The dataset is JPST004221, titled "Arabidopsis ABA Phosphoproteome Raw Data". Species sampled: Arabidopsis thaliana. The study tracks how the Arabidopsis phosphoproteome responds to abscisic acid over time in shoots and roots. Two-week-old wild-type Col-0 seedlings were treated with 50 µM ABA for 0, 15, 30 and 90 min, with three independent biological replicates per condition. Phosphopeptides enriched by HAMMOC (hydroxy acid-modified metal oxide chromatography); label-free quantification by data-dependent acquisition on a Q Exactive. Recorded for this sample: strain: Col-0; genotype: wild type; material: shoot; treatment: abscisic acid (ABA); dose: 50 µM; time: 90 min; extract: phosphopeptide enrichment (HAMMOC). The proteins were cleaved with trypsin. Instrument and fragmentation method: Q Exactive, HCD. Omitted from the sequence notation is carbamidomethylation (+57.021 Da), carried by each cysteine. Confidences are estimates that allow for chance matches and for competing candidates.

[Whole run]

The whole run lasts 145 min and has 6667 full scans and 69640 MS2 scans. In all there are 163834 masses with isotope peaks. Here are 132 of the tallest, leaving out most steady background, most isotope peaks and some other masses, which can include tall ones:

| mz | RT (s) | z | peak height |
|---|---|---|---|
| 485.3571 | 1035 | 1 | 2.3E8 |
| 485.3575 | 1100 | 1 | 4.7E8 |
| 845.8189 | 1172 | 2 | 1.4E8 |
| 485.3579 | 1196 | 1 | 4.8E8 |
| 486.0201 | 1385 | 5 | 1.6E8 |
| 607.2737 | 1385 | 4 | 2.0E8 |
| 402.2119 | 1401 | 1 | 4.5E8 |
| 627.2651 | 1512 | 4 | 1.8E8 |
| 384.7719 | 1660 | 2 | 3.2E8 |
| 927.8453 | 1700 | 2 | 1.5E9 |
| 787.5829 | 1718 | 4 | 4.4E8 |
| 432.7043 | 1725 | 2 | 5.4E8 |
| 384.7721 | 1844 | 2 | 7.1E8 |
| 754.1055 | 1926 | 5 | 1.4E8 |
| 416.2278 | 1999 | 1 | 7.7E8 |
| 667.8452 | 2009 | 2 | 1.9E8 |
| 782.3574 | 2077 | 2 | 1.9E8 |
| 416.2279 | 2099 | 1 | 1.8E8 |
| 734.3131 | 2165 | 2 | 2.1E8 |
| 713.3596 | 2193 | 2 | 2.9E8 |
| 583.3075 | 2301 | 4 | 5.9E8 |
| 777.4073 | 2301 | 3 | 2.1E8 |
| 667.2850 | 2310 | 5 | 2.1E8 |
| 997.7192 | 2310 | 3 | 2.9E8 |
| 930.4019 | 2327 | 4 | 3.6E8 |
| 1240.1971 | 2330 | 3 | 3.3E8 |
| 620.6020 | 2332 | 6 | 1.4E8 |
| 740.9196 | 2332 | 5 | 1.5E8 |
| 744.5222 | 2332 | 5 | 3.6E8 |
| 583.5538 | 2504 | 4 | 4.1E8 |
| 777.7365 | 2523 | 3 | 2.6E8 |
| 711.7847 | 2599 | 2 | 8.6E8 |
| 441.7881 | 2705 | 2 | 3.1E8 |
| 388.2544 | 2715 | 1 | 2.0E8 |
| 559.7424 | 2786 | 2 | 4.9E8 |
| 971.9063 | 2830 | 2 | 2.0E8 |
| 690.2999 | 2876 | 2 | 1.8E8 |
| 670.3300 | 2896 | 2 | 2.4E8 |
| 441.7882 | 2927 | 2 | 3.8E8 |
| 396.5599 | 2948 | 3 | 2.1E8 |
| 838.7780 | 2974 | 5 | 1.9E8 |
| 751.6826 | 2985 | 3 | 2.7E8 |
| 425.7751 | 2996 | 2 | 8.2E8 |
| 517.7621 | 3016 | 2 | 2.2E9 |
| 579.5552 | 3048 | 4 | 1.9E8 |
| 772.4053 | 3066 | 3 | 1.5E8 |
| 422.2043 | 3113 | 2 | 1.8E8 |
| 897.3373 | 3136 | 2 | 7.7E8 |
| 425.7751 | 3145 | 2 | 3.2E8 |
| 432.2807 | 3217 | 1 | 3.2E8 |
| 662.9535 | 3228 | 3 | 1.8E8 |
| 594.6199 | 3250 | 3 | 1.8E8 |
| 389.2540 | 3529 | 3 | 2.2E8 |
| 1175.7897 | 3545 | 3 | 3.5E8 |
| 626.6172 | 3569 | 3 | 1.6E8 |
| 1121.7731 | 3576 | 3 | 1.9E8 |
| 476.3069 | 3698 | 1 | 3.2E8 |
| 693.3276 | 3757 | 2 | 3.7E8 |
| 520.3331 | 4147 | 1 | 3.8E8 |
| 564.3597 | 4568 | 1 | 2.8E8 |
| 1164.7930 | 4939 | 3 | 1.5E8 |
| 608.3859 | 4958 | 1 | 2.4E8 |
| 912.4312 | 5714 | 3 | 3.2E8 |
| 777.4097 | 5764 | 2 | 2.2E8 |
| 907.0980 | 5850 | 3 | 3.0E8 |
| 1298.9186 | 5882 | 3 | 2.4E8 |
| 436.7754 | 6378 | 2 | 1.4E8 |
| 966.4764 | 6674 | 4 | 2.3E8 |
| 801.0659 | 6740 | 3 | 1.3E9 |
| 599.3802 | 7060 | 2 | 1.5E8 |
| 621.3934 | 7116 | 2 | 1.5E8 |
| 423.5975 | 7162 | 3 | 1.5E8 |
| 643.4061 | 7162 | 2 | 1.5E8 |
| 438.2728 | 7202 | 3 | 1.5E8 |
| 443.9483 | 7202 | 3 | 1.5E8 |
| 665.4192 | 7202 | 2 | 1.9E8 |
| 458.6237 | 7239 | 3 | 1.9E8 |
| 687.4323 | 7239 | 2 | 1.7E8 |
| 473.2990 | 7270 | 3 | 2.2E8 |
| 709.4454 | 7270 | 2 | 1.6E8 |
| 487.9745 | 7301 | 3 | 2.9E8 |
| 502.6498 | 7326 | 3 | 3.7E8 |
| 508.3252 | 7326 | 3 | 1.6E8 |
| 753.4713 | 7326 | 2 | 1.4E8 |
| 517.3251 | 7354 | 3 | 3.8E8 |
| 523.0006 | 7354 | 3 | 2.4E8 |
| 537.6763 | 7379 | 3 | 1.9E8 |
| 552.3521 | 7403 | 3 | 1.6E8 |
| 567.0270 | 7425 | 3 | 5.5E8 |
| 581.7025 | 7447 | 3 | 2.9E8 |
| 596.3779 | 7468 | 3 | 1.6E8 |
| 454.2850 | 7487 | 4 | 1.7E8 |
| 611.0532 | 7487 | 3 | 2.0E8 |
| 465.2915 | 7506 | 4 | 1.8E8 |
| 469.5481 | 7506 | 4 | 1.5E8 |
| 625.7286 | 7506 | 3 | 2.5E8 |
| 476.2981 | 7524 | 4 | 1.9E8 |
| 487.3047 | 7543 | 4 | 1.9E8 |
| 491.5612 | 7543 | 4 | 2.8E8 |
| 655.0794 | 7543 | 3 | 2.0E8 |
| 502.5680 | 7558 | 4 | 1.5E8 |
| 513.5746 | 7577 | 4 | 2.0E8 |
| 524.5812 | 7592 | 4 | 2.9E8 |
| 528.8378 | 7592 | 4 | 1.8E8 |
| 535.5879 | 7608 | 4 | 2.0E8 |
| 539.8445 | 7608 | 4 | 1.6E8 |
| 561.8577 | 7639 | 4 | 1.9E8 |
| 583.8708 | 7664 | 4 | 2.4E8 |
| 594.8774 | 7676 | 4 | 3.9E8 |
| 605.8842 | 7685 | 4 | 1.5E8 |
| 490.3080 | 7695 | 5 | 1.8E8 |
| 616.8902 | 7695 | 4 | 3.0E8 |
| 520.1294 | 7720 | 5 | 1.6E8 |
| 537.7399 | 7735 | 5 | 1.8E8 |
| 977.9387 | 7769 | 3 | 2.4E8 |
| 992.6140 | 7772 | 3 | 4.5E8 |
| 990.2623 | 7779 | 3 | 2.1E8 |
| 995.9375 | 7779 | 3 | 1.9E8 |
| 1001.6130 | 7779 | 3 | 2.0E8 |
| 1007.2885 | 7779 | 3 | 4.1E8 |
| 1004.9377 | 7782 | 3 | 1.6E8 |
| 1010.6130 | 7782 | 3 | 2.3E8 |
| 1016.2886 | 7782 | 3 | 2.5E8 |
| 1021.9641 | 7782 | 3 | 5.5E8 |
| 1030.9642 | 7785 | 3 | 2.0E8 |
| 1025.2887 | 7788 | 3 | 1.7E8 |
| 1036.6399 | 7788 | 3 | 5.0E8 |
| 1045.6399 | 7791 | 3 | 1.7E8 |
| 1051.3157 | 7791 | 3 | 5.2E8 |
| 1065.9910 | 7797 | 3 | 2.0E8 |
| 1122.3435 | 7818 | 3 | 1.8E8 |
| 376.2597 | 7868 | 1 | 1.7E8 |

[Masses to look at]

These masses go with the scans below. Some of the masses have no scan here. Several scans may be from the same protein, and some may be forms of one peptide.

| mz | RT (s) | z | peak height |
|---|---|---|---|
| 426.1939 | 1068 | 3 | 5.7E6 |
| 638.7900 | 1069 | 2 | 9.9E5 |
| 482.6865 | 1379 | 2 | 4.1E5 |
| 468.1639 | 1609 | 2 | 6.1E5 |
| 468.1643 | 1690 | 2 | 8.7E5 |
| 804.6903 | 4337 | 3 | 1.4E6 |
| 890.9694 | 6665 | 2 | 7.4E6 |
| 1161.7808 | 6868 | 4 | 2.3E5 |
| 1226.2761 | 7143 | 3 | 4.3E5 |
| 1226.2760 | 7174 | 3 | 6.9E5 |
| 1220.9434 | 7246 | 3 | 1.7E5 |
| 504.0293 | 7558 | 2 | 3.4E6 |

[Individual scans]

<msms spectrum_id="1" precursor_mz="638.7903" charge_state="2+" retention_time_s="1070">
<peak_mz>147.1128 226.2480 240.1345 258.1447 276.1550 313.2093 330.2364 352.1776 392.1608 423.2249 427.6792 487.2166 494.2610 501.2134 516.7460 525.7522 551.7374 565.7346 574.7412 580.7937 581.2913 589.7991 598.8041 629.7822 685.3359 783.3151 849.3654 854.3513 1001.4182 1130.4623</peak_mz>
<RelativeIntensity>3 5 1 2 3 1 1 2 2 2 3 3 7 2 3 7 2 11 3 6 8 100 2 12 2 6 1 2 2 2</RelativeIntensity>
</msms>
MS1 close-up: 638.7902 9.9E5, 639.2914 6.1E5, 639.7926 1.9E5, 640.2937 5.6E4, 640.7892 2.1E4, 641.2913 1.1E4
Peak annotations: 147.1128 y1, 276.1550 y2, 423.2249 y3, 494.2610 y4, 313.2093 b2, 783.3151 b6, 392.1608 b6^2, 854.3513 b7, 427.6792 b7^2, 1001.4182 b8, 501.2134 b8^2, 1130.4623 b9, 565.7346 b9^2, 258.1447 y2-H2O, 551.7374 y9-H2O^2, 685.3359 b6-H3PO4, 516.7460 b9-H3PO4^2, 589.7991 parent-H3PO4^2, 629.7822 parent-H2O^2
Proposed peptide: RRS[Phospho]TSDAFEK
Certainty: 55%
Next best: RRSTS[Phospho]DAFEK (prob. 25%); RRST[Phospho]SDAFEK (prob. 20%)

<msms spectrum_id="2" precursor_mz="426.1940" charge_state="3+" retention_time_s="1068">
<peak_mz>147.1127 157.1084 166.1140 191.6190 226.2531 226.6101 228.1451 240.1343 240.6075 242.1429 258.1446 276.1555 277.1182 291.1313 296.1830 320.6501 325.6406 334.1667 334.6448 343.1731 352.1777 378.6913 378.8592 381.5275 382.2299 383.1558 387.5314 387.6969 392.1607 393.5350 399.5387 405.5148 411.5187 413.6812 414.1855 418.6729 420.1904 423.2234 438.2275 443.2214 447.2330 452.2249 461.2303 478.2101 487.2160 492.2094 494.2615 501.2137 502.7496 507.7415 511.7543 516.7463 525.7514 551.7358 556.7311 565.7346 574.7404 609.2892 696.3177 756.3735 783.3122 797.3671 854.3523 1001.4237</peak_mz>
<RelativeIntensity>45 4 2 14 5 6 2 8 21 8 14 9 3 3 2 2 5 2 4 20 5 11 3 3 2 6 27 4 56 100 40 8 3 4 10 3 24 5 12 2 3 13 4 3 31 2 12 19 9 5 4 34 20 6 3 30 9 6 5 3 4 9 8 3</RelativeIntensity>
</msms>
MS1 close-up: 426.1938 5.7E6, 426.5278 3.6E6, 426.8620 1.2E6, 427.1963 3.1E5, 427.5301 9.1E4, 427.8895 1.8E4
Peak annotations: 147.1127 y1, 276.1555 y2, 423.2234 y3, 494.2615 y4, 609.2892 y5, 696.3177 y6, 797.3671 y7, 157.1084 b2^2, 240.6075 b3^2, 291.1313 b4^2, 334.6448 b5^2, 783.3122 b6, 392.1607 b6^2, 854.3523 b7, 1001.4237 b8, 501.2137 b8^2, 565.7346 b9^2, 258.1446 y2-H2O, 551.7358 y9-H2O^2, 296.1830 b2-NH3, 382.2299 b3-H3PO4, 191.6190 b3-H3PO4^2, 242.1429 b4-H3PO4^2, 325.6406 b5-H2O^2, 343.1731 b6-H3PO4^2, 383.1558 b6-H2O^2, 756.3735 b7-H3PO4, 378.6913 b7-H3PO4^2, 418.6729 b7-H2O^2, 452.2249 b8-H3PO4^2, 492.2094 b8-H2O^2, 516.7463 b9-H3PO4^2, 556.7311 b9-H2O^2, 393.5350 parent-H3PO4^3, 420.1904 parent-H2O^3, 277.1182 FE internal
Proposed peptide: RRS[Phospho]TSDAFEK
Certainty: 99%

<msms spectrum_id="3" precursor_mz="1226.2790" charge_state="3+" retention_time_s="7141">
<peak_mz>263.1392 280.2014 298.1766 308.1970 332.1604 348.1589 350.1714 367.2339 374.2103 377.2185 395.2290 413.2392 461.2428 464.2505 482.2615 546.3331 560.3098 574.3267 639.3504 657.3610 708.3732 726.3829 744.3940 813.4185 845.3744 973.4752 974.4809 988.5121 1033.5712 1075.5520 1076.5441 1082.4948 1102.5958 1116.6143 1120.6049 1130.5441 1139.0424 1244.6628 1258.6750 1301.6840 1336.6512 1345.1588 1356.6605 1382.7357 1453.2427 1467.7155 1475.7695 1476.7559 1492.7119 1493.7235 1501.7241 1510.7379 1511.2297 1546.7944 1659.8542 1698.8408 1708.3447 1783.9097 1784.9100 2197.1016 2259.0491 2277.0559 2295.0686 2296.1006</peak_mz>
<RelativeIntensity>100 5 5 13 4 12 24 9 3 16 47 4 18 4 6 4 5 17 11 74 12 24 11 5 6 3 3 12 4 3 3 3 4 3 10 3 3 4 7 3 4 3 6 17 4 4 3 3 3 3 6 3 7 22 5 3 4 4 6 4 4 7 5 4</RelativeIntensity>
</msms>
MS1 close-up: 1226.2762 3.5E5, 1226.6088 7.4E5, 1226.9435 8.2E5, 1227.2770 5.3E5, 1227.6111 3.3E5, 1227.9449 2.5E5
Peak annotations: 263.1392 y2, 350.1714 y3, 560.3098 y5, 657.3610 y6, 744.3940 y7, 988.5121 y9, 1075.5520 y10, 1382.7357 y13, 348.1589 b3, 461.2428 b4, 574.3267 b5, 1116.6143 b10, 1244.6628 b11, 1301.6840 b12, 1475.7695 b14, 1546.7944 b15, 2295.0686 b23, 1345.1588 b27^2, 1510.7379 b30^2, 332.1604 y3-H2O, 639.3504 y6-H2O, 726.3829 y7-H2O, 813.4185 b16-H2O^2, 1783.9097 b18-H3PO4, 2197.1016 b23-H3PO4, 2277.0559 b23-H2O, 1139.0424 b23-H2O^2, 1336.6512 b27-NH3^2, 1501.7241 b30-H2O^2, 546.3331 a5, 298.1766 PLS internal, 308.1970 PPL internal, 374.2103 IM[Oxidation]I internal, 395.2290 PPLS internal, 1511.2297 b30^2 M+1, 1784.9100 b18-H3PO4 M+1
Proposed peptide: SIM[Oxidation]IIKPPGYQGSSAPAS[Phospho]PAGSTPPLSPFSPPLSPF
Certainty: 95%

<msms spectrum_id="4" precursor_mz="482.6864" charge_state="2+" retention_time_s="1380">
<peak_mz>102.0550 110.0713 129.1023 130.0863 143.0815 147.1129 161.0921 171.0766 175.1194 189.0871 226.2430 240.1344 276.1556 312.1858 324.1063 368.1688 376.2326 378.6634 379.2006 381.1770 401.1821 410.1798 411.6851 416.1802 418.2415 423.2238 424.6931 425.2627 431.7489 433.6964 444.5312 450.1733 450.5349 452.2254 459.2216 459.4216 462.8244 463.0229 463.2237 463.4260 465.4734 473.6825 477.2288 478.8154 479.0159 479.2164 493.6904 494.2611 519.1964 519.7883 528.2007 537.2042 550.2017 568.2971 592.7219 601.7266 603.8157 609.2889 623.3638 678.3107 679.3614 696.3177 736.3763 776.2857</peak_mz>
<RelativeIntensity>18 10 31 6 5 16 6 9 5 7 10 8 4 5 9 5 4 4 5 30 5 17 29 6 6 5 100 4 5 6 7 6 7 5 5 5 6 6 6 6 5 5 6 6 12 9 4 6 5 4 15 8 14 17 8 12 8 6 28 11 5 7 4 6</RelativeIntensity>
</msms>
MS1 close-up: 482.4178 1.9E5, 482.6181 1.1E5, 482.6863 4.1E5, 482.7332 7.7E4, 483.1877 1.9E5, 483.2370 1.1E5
Relative to scan 2, the neutral mass is about 312.20 Da lighter. Recurring here: scan 2's y1, y2, y3, y4 and y5.
Peak annotations: 147.1129 y1, 276.1556 y2, 423.2238 y3, 494.2611 y4, 609.2889 y5, 776.2857 y6, 189.0871 b2, 129.1023 y1-H2O, 130.0863 y1-NH3, 678.3107 y6-H3PO4, 171.0766 b2-H2O, 161.0921 a2, 433.6964 parent-H3PO4^2, 473.6825 parent-H2O^2, 102.0550 imm(E)
Proposed peptide: STS[Phospho]DAFEK
Certainty: 65%
Next best: S[Phospho]TSDAFEK (prob. 25%); ST[Phospho]SDAFEK (prob. 10%)

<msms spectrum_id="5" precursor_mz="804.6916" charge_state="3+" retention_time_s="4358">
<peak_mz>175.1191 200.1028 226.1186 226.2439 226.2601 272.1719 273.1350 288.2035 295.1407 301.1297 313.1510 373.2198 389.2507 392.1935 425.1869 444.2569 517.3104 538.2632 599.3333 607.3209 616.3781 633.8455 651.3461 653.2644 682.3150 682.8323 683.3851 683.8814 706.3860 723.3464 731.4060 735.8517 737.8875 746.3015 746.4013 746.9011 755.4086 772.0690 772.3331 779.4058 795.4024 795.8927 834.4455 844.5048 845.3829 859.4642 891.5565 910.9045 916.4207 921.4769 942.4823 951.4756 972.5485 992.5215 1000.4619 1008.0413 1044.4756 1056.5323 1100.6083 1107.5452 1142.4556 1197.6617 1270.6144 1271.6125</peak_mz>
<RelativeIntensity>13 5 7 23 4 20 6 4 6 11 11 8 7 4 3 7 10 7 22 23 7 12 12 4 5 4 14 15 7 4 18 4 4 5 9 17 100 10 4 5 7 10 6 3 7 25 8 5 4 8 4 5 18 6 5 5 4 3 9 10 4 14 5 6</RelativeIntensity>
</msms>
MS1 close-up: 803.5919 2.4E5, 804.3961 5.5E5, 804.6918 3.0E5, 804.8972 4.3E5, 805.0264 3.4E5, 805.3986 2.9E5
Peak annotations: 175.1191 y1, 272.1719 y2, 373.2198 y3, 444.2569 y4, 607.3209 y5, 706.3860 y6, 834.4455 y7, 921.4769 y8, 992.5215 y9, 1107.5452 y10, 1270.6144 y11, 1142.4556 b10, 682.3150 b7-H3PO4, 845.3829 b8-H3PO4, 916.4207 b9-H3PO4, 1044.4756 b10-H3PO4, 295.1407 PQS-H2O internal, 313.1510 PQS internal, 1271.6125 y11 M+1
Proposed peptide: TQS[Phospho]PQSAYAQYDASQVYATPR
Certainty: 45%
Next best: T[Phospho]QSPQSAYAQYDASQVYATPR (prob. 40%); TQSPQS[Phospho]AYAQYDASQVYATPR (prob. 15%)

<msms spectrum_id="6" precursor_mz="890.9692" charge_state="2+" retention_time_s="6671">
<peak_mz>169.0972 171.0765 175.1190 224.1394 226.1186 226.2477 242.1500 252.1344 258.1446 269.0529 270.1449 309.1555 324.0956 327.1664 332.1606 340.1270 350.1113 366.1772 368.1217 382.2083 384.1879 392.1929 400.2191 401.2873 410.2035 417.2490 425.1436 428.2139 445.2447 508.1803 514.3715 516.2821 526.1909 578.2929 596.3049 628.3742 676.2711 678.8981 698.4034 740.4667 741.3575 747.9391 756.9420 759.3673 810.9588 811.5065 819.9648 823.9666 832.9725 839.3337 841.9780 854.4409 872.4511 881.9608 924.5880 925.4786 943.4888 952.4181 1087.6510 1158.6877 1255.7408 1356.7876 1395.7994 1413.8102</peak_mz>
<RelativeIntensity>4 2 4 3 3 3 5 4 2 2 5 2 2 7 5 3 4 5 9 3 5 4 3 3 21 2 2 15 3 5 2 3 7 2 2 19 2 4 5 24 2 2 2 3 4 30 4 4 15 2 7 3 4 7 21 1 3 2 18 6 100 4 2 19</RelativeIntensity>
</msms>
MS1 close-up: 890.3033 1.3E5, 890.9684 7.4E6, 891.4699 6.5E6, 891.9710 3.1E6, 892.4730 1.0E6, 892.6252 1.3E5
Peak annotations: 175.1190 y1, 401.2873 y3, 514.3715 y4, 740.4667 y6, 811.5065 y7, 924.5880 y8, 1087.6510 y9, 1158.6877 y10, 1255.7408 y11, 628.3742 y11^2, 1356.7876 y12, 678.8981 y12^2, 1413.8102 y13, 756.9420 y14^2, 269.0529 b2, 368.1217 b3, 425.1436 b4, 526.1909 b5, 1395.7994 y13-H2O, 698.4034 y13-H2O^2, 747.9391 y14-H2O^2, 171.0765 b2-H3PO4, 270.1449 b3-H3PO4, 350.1113 b3-H2O, 327.1664 b4-H3PO4, 428.2139 b5-H3PO4, 508.1803 b5-H2O, 596.3049 b7-H3PO4, 676.2711 b7-H2O, 759.3673 b8-H3PO4, 839.3337 b8-H2O, 872.4511 b9-H3PO4, 952.4181 b9-H2O, 943.4888 b10-H3PO4, 340.1270 a3, 841.9780 parent-H3PO4^2, 881.9608 parent-H2O^2, 169.0972 PA internal, 258.1446 TVG internal, 332.1606 PAY internal, 445.2447 PAYI internal, 516.2821 PAYIA internal
Proposed peptide: S[Phospho]TVGTPAYIAPEILLR
Certainty: 70%
Next best: ST[Phospho]VGTPAYIAPEILLR (prob. 30%)

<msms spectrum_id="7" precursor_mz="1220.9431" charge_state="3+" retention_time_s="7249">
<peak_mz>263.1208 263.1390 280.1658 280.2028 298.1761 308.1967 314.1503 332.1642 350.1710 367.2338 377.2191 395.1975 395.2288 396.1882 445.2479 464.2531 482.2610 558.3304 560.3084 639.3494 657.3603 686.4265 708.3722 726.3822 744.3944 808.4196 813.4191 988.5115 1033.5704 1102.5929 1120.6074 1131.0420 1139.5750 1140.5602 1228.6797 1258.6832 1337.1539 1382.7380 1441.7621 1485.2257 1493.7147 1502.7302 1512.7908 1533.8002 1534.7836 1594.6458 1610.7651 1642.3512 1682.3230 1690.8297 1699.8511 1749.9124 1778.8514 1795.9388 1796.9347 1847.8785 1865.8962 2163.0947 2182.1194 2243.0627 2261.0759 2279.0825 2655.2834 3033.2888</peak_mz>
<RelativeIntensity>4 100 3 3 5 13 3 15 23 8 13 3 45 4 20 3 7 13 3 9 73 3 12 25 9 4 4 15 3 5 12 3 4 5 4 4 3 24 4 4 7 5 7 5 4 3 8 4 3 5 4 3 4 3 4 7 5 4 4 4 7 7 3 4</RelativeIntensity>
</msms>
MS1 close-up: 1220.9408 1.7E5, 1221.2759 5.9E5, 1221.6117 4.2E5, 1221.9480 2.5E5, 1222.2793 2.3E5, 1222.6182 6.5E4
Peak annotations: 263.1390 y2, 350.1710 y3, 560.3084 y5, 657.3603 y6, 744.3944 y7, 988.5115 y9, 1382.7380 y13, 1795.9388 y18, 332.1642 b3, 445.2479 b4, 558.3304 b5, 686.4265 b6, 1228.6797 b11, 1610.7651 b15, 1778.8514 b17, 1865.8962 b18, 2279.0825 b23, 1337.1539 b27^2, 1502.7302 b30^2, 1699.8511 b34^2, 639.3494 y6-H2O, 726.3822 y7-H2O, 314.1503 b3-H2O, 1441.7621 b14-H3PO4, 1512.7908 b15-H3PO4, 1847.8785 b18-H2O, 2261.0759 b23-H2O, 1131.0420 b23-H2O^2, 1139.5750 b24-H3PO4^2, 2655.2834 b27-H2O, 1493.7147 b30-H2O^2, 1690.8297 b34-H2O^2, 280.1658 PLS-H2O internal, 298.1761 PLS internal, 308.1967 PPL internal, 395.2288 PPLS internal, 1796.9347 y18 M+1
Proposed peptide: SIMIIKPPGYQGS[Phospho]SAPASPAGSTPPLSPFSPPLSPF
Certainty: 45%
Next best: SIMIIKPPGYQGSS[Phospho]APASPAGSTPPLSPFSPPLSPF (prob. 45%)

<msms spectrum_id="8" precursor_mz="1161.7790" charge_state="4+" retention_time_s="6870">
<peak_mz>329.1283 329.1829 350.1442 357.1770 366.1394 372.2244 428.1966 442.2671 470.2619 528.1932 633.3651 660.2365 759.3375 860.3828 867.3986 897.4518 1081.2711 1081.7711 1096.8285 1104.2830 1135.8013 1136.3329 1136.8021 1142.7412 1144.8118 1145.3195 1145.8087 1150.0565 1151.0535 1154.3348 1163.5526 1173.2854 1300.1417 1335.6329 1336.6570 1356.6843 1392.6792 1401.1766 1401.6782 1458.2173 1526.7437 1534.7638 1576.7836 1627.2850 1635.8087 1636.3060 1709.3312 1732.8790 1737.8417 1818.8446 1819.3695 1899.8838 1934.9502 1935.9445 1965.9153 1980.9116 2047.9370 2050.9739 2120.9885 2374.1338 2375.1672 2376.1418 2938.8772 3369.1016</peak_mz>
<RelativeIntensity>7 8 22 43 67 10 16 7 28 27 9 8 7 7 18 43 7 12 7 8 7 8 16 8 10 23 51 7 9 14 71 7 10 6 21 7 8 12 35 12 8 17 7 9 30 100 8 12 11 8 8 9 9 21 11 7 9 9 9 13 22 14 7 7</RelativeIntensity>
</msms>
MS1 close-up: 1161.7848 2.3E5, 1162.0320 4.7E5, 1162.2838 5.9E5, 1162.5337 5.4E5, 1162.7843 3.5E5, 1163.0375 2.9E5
Peak annotations: none made
Proposed peptide: unassigned

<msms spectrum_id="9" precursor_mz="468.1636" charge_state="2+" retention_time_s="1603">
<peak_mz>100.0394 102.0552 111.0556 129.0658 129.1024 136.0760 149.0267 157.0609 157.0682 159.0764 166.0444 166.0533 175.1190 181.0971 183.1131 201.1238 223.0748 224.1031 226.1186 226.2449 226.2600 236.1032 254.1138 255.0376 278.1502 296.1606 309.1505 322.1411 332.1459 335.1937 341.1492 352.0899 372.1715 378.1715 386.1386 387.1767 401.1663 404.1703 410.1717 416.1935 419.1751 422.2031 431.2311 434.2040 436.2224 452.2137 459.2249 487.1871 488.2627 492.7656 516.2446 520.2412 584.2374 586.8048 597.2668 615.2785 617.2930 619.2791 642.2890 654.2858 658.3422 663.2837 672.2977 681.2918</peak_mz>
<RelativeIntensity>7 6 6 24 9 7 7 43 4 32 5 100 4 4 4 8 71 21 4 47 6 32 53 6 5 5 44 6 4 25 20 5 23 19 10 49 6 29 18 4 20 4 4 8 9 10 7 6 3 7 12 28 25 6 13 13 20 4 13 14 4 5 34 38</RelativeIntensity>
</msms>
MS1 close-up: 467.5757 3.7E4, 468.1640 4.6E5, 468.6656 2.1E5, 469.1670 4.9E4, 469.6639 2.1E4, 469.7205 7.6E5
Peak annotations: 166.0533 y1, 223.0748 y2, 386.1386 y3, 487.1871 y4, 584.2374 y5, 681.2918 y6, 255.0376 b2, 352.0899 b3, 102.0552 y1-CH4SO, 159.0764 y2-CH4SO, 322.1411 y3-CH4SO, 520.2412 y5-CH4SO, 617.2930 y6-CH4SO, 663.2837 y6-H2O, 157.0609 b2-H3PO4, 254.1138 b3-H3PO4, 452.2137 b5-H3PO4, 615.2785 b6-H3PO4, 672.2977 b7-H3PO4, 419.1751 parent-H3PO4^2, 278.1502 PPT-H2O internal, 296.1606 PPT internal, 459.2249 PPTY internal, 516.2446 PPTYG internal, 136.0760 imm(Y)
Proposed peptide: SS[Phospho]PPTYGM[Oxidation]
Certainty: 60%
Next best: S[Phospho]SPPTYGM[Oxidation] (prob. 35%)

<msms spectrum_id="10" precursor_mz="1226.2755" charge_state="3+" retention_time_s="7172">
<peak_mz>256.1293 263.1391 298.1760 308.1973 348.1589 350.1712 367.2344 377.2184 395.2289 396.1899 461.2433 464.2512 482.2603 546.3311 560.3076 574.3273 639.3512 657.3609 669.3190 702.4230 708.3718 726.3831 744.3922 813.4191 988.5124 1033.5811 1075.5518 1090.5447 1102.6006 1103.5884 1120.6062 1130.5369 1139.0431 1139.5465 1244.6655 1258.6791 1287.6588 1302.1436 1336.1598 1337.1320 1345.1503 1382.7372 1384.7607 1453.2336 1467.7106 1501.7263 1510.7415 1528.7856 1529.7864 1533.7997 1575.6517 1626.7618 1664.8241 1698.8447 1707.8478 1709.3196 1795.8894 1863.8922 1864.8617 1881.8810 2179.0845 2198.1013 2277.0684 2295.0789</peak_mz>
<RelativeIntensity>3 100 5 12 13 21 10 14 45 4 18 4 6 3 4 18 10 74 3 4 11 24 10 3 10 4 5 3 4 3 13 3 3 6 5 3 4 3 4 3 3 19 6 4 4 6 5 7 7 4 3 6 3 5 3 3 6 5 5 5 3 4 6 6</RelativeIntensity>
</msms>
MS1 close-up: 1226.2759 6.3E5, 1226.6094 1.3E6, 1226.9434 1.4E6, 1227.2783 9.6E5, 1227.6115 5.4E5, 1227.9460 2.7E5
Peak annotations: 263.1391 y2, 350.1712 y3, 560.3076 y5, 657.3609 y6, 744.3922 y7, 988.5124 y9, 1075.5518 y10, 1382.7372 y13, 348.1589 b3, 461.2433 b4, 574.3273 b5, 702.4230 b6, 1244.6655 b11, 1626.7618 b15, 1881.8810 b18, 2295.0789 b23, 1345.1503 b27^2, 1510.7415 b30^2, 1707.8478 b34^2, 639.3512 y6-H2O, 726.3831 y7-H2O, 1528.7856 b15-H3PO4, 813.4191 b16-H3PO4^2, 1864.8617 b18-NH3, 2277.0684 b23-H2O, 1139.0431 b23-H2O^2, 1501.7263 b30-H2O^2, 546.3311 a5, 256.1293 PAS internal, 298.1760 PLS internal, 308.1973 PPL internal, 395.2289 PPLS internal, 1139.5465 b23-H2O^2 M+1, 1529.7864 b15-H3PO4 M+1
Proposed peptide: SIM[Oxidation]IIKPPGYQGSS[Phospho]APASPAGSTPPLSPFSPPLSPF
Certainty: 45%
Next best: SIM[Oxidation]IIKPPGYQGS[Phospho]SAPASPAGSTPPLSPFSPPLSPF (prob. 45%)

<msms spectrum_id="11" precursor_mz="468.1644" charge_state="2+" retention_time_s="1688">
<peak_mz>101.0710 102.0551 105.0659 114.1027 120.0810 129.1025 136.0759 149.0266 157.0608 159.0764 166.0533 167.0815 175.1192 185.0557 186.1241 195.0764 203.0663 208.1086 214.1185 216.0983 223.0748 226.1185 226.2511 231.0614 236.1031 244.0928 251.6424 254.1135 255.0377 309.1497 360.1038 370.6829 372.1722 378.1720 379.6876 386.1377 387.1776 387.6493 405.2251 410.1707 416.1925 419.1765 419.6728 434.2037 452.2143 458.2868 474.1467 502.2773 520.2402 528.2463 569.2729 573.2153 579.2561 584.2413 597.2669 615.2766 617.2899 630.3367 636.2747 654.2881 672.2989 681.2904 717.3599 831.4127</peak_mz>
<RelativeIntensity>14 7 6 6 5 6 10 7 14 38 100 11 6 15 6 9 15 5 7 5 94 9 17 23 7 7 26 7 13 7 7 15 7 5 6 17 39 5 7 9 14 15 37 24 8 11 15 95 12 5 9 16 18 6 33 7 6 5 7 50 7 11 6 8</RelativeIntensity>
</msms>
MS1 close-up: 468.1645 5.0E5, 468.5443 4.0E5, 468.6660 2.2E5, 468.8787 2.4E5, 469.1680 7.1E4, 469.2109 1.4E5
Peak annotations: 166.0533 y1, 223.0748 y2, 386.1377 y3, 584.2413 y5, 681.2904 y6, 255.0377 b2, 102.0551 y1-CH4SO, 159.0764 y2-CH4SO, 520.2402 y5-CH4SO, 617.2899 y6-CH4SO, 157.0608 b2-H3PO4, 254.1135 b3-H3PO4, 452.2143 b5-H3PO4, 615.2766 b6-H3PO4, 672.2989 b7-H3PO4, 419.1765 parent-H3PO4^2, 136.0759 imm(Y)
Proposed peptide: SS[Phospho]PPTYGM[Oxidation]
Certainty: 65%
Next best: S[Phospho]SPPTYGM[Oxidation] (prob. 35%)

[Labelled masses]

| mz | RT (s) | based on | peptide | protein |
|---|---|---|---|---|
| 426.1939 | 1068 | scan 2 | RRS[Phospho]TSDAFEK | At1g56220 |
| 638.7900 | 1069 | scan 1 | RRS[Phospho]TSDAFEK (site uncertain) | At1g56220 |
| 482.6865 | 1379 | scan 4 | STS[Phospho]DAFEK (site uncertain) | At1g56220 |
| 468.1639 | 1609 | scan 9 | SS[Phospho]PPTYGM[Oxidation] (site uncertain) | At1g56220 |
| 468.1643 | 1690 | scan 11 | SS[Phospho]PPTYGM[Oxidation] (site uncertain) | At1g56220 |
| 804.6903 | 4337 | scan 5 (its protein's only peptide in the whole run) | TQS[Phospho]PQSAYAQYDASQVYATPR (site uncertain) | T5L19.200 (rests on one peptide) |
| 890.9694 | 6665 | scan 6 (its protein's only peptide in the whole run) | S[Phospho]TVGTPAYIAPEILLR (site uncertain) | SRK2D (rests on one peptide) |
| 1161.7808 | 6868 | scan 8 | no label | - |
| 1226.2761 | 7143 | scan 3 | SIM[Oxidation]IIKPPGYQGSSAPAS[Phospho]PAGSTPPLSPFSPPLSPF | At1g56220 |
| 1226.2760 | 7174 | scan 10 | SIM[Oxidation]IIKPPGYQGSS[Phospho]APASPAGSTPPLSPFSPPLSPF (site uncertain) | At1g56220 |
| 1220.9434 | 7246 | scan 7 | SIMIIKPPGYQGS[Phospho]SAPASPAGSTPPLSPFSPPLSPF (site uncertain) | At1g56220 |
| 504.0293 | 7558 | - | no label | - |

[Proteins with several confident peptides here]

- Scans 1, 2, 3, 4, 7, 9, 10 and 11: 4 peptides of Dormancy-associated protein homolog 3 (At1g56220, Q8LD26). These scans cover residues 64-99, 110-119 and 130-137 of its 137 residues.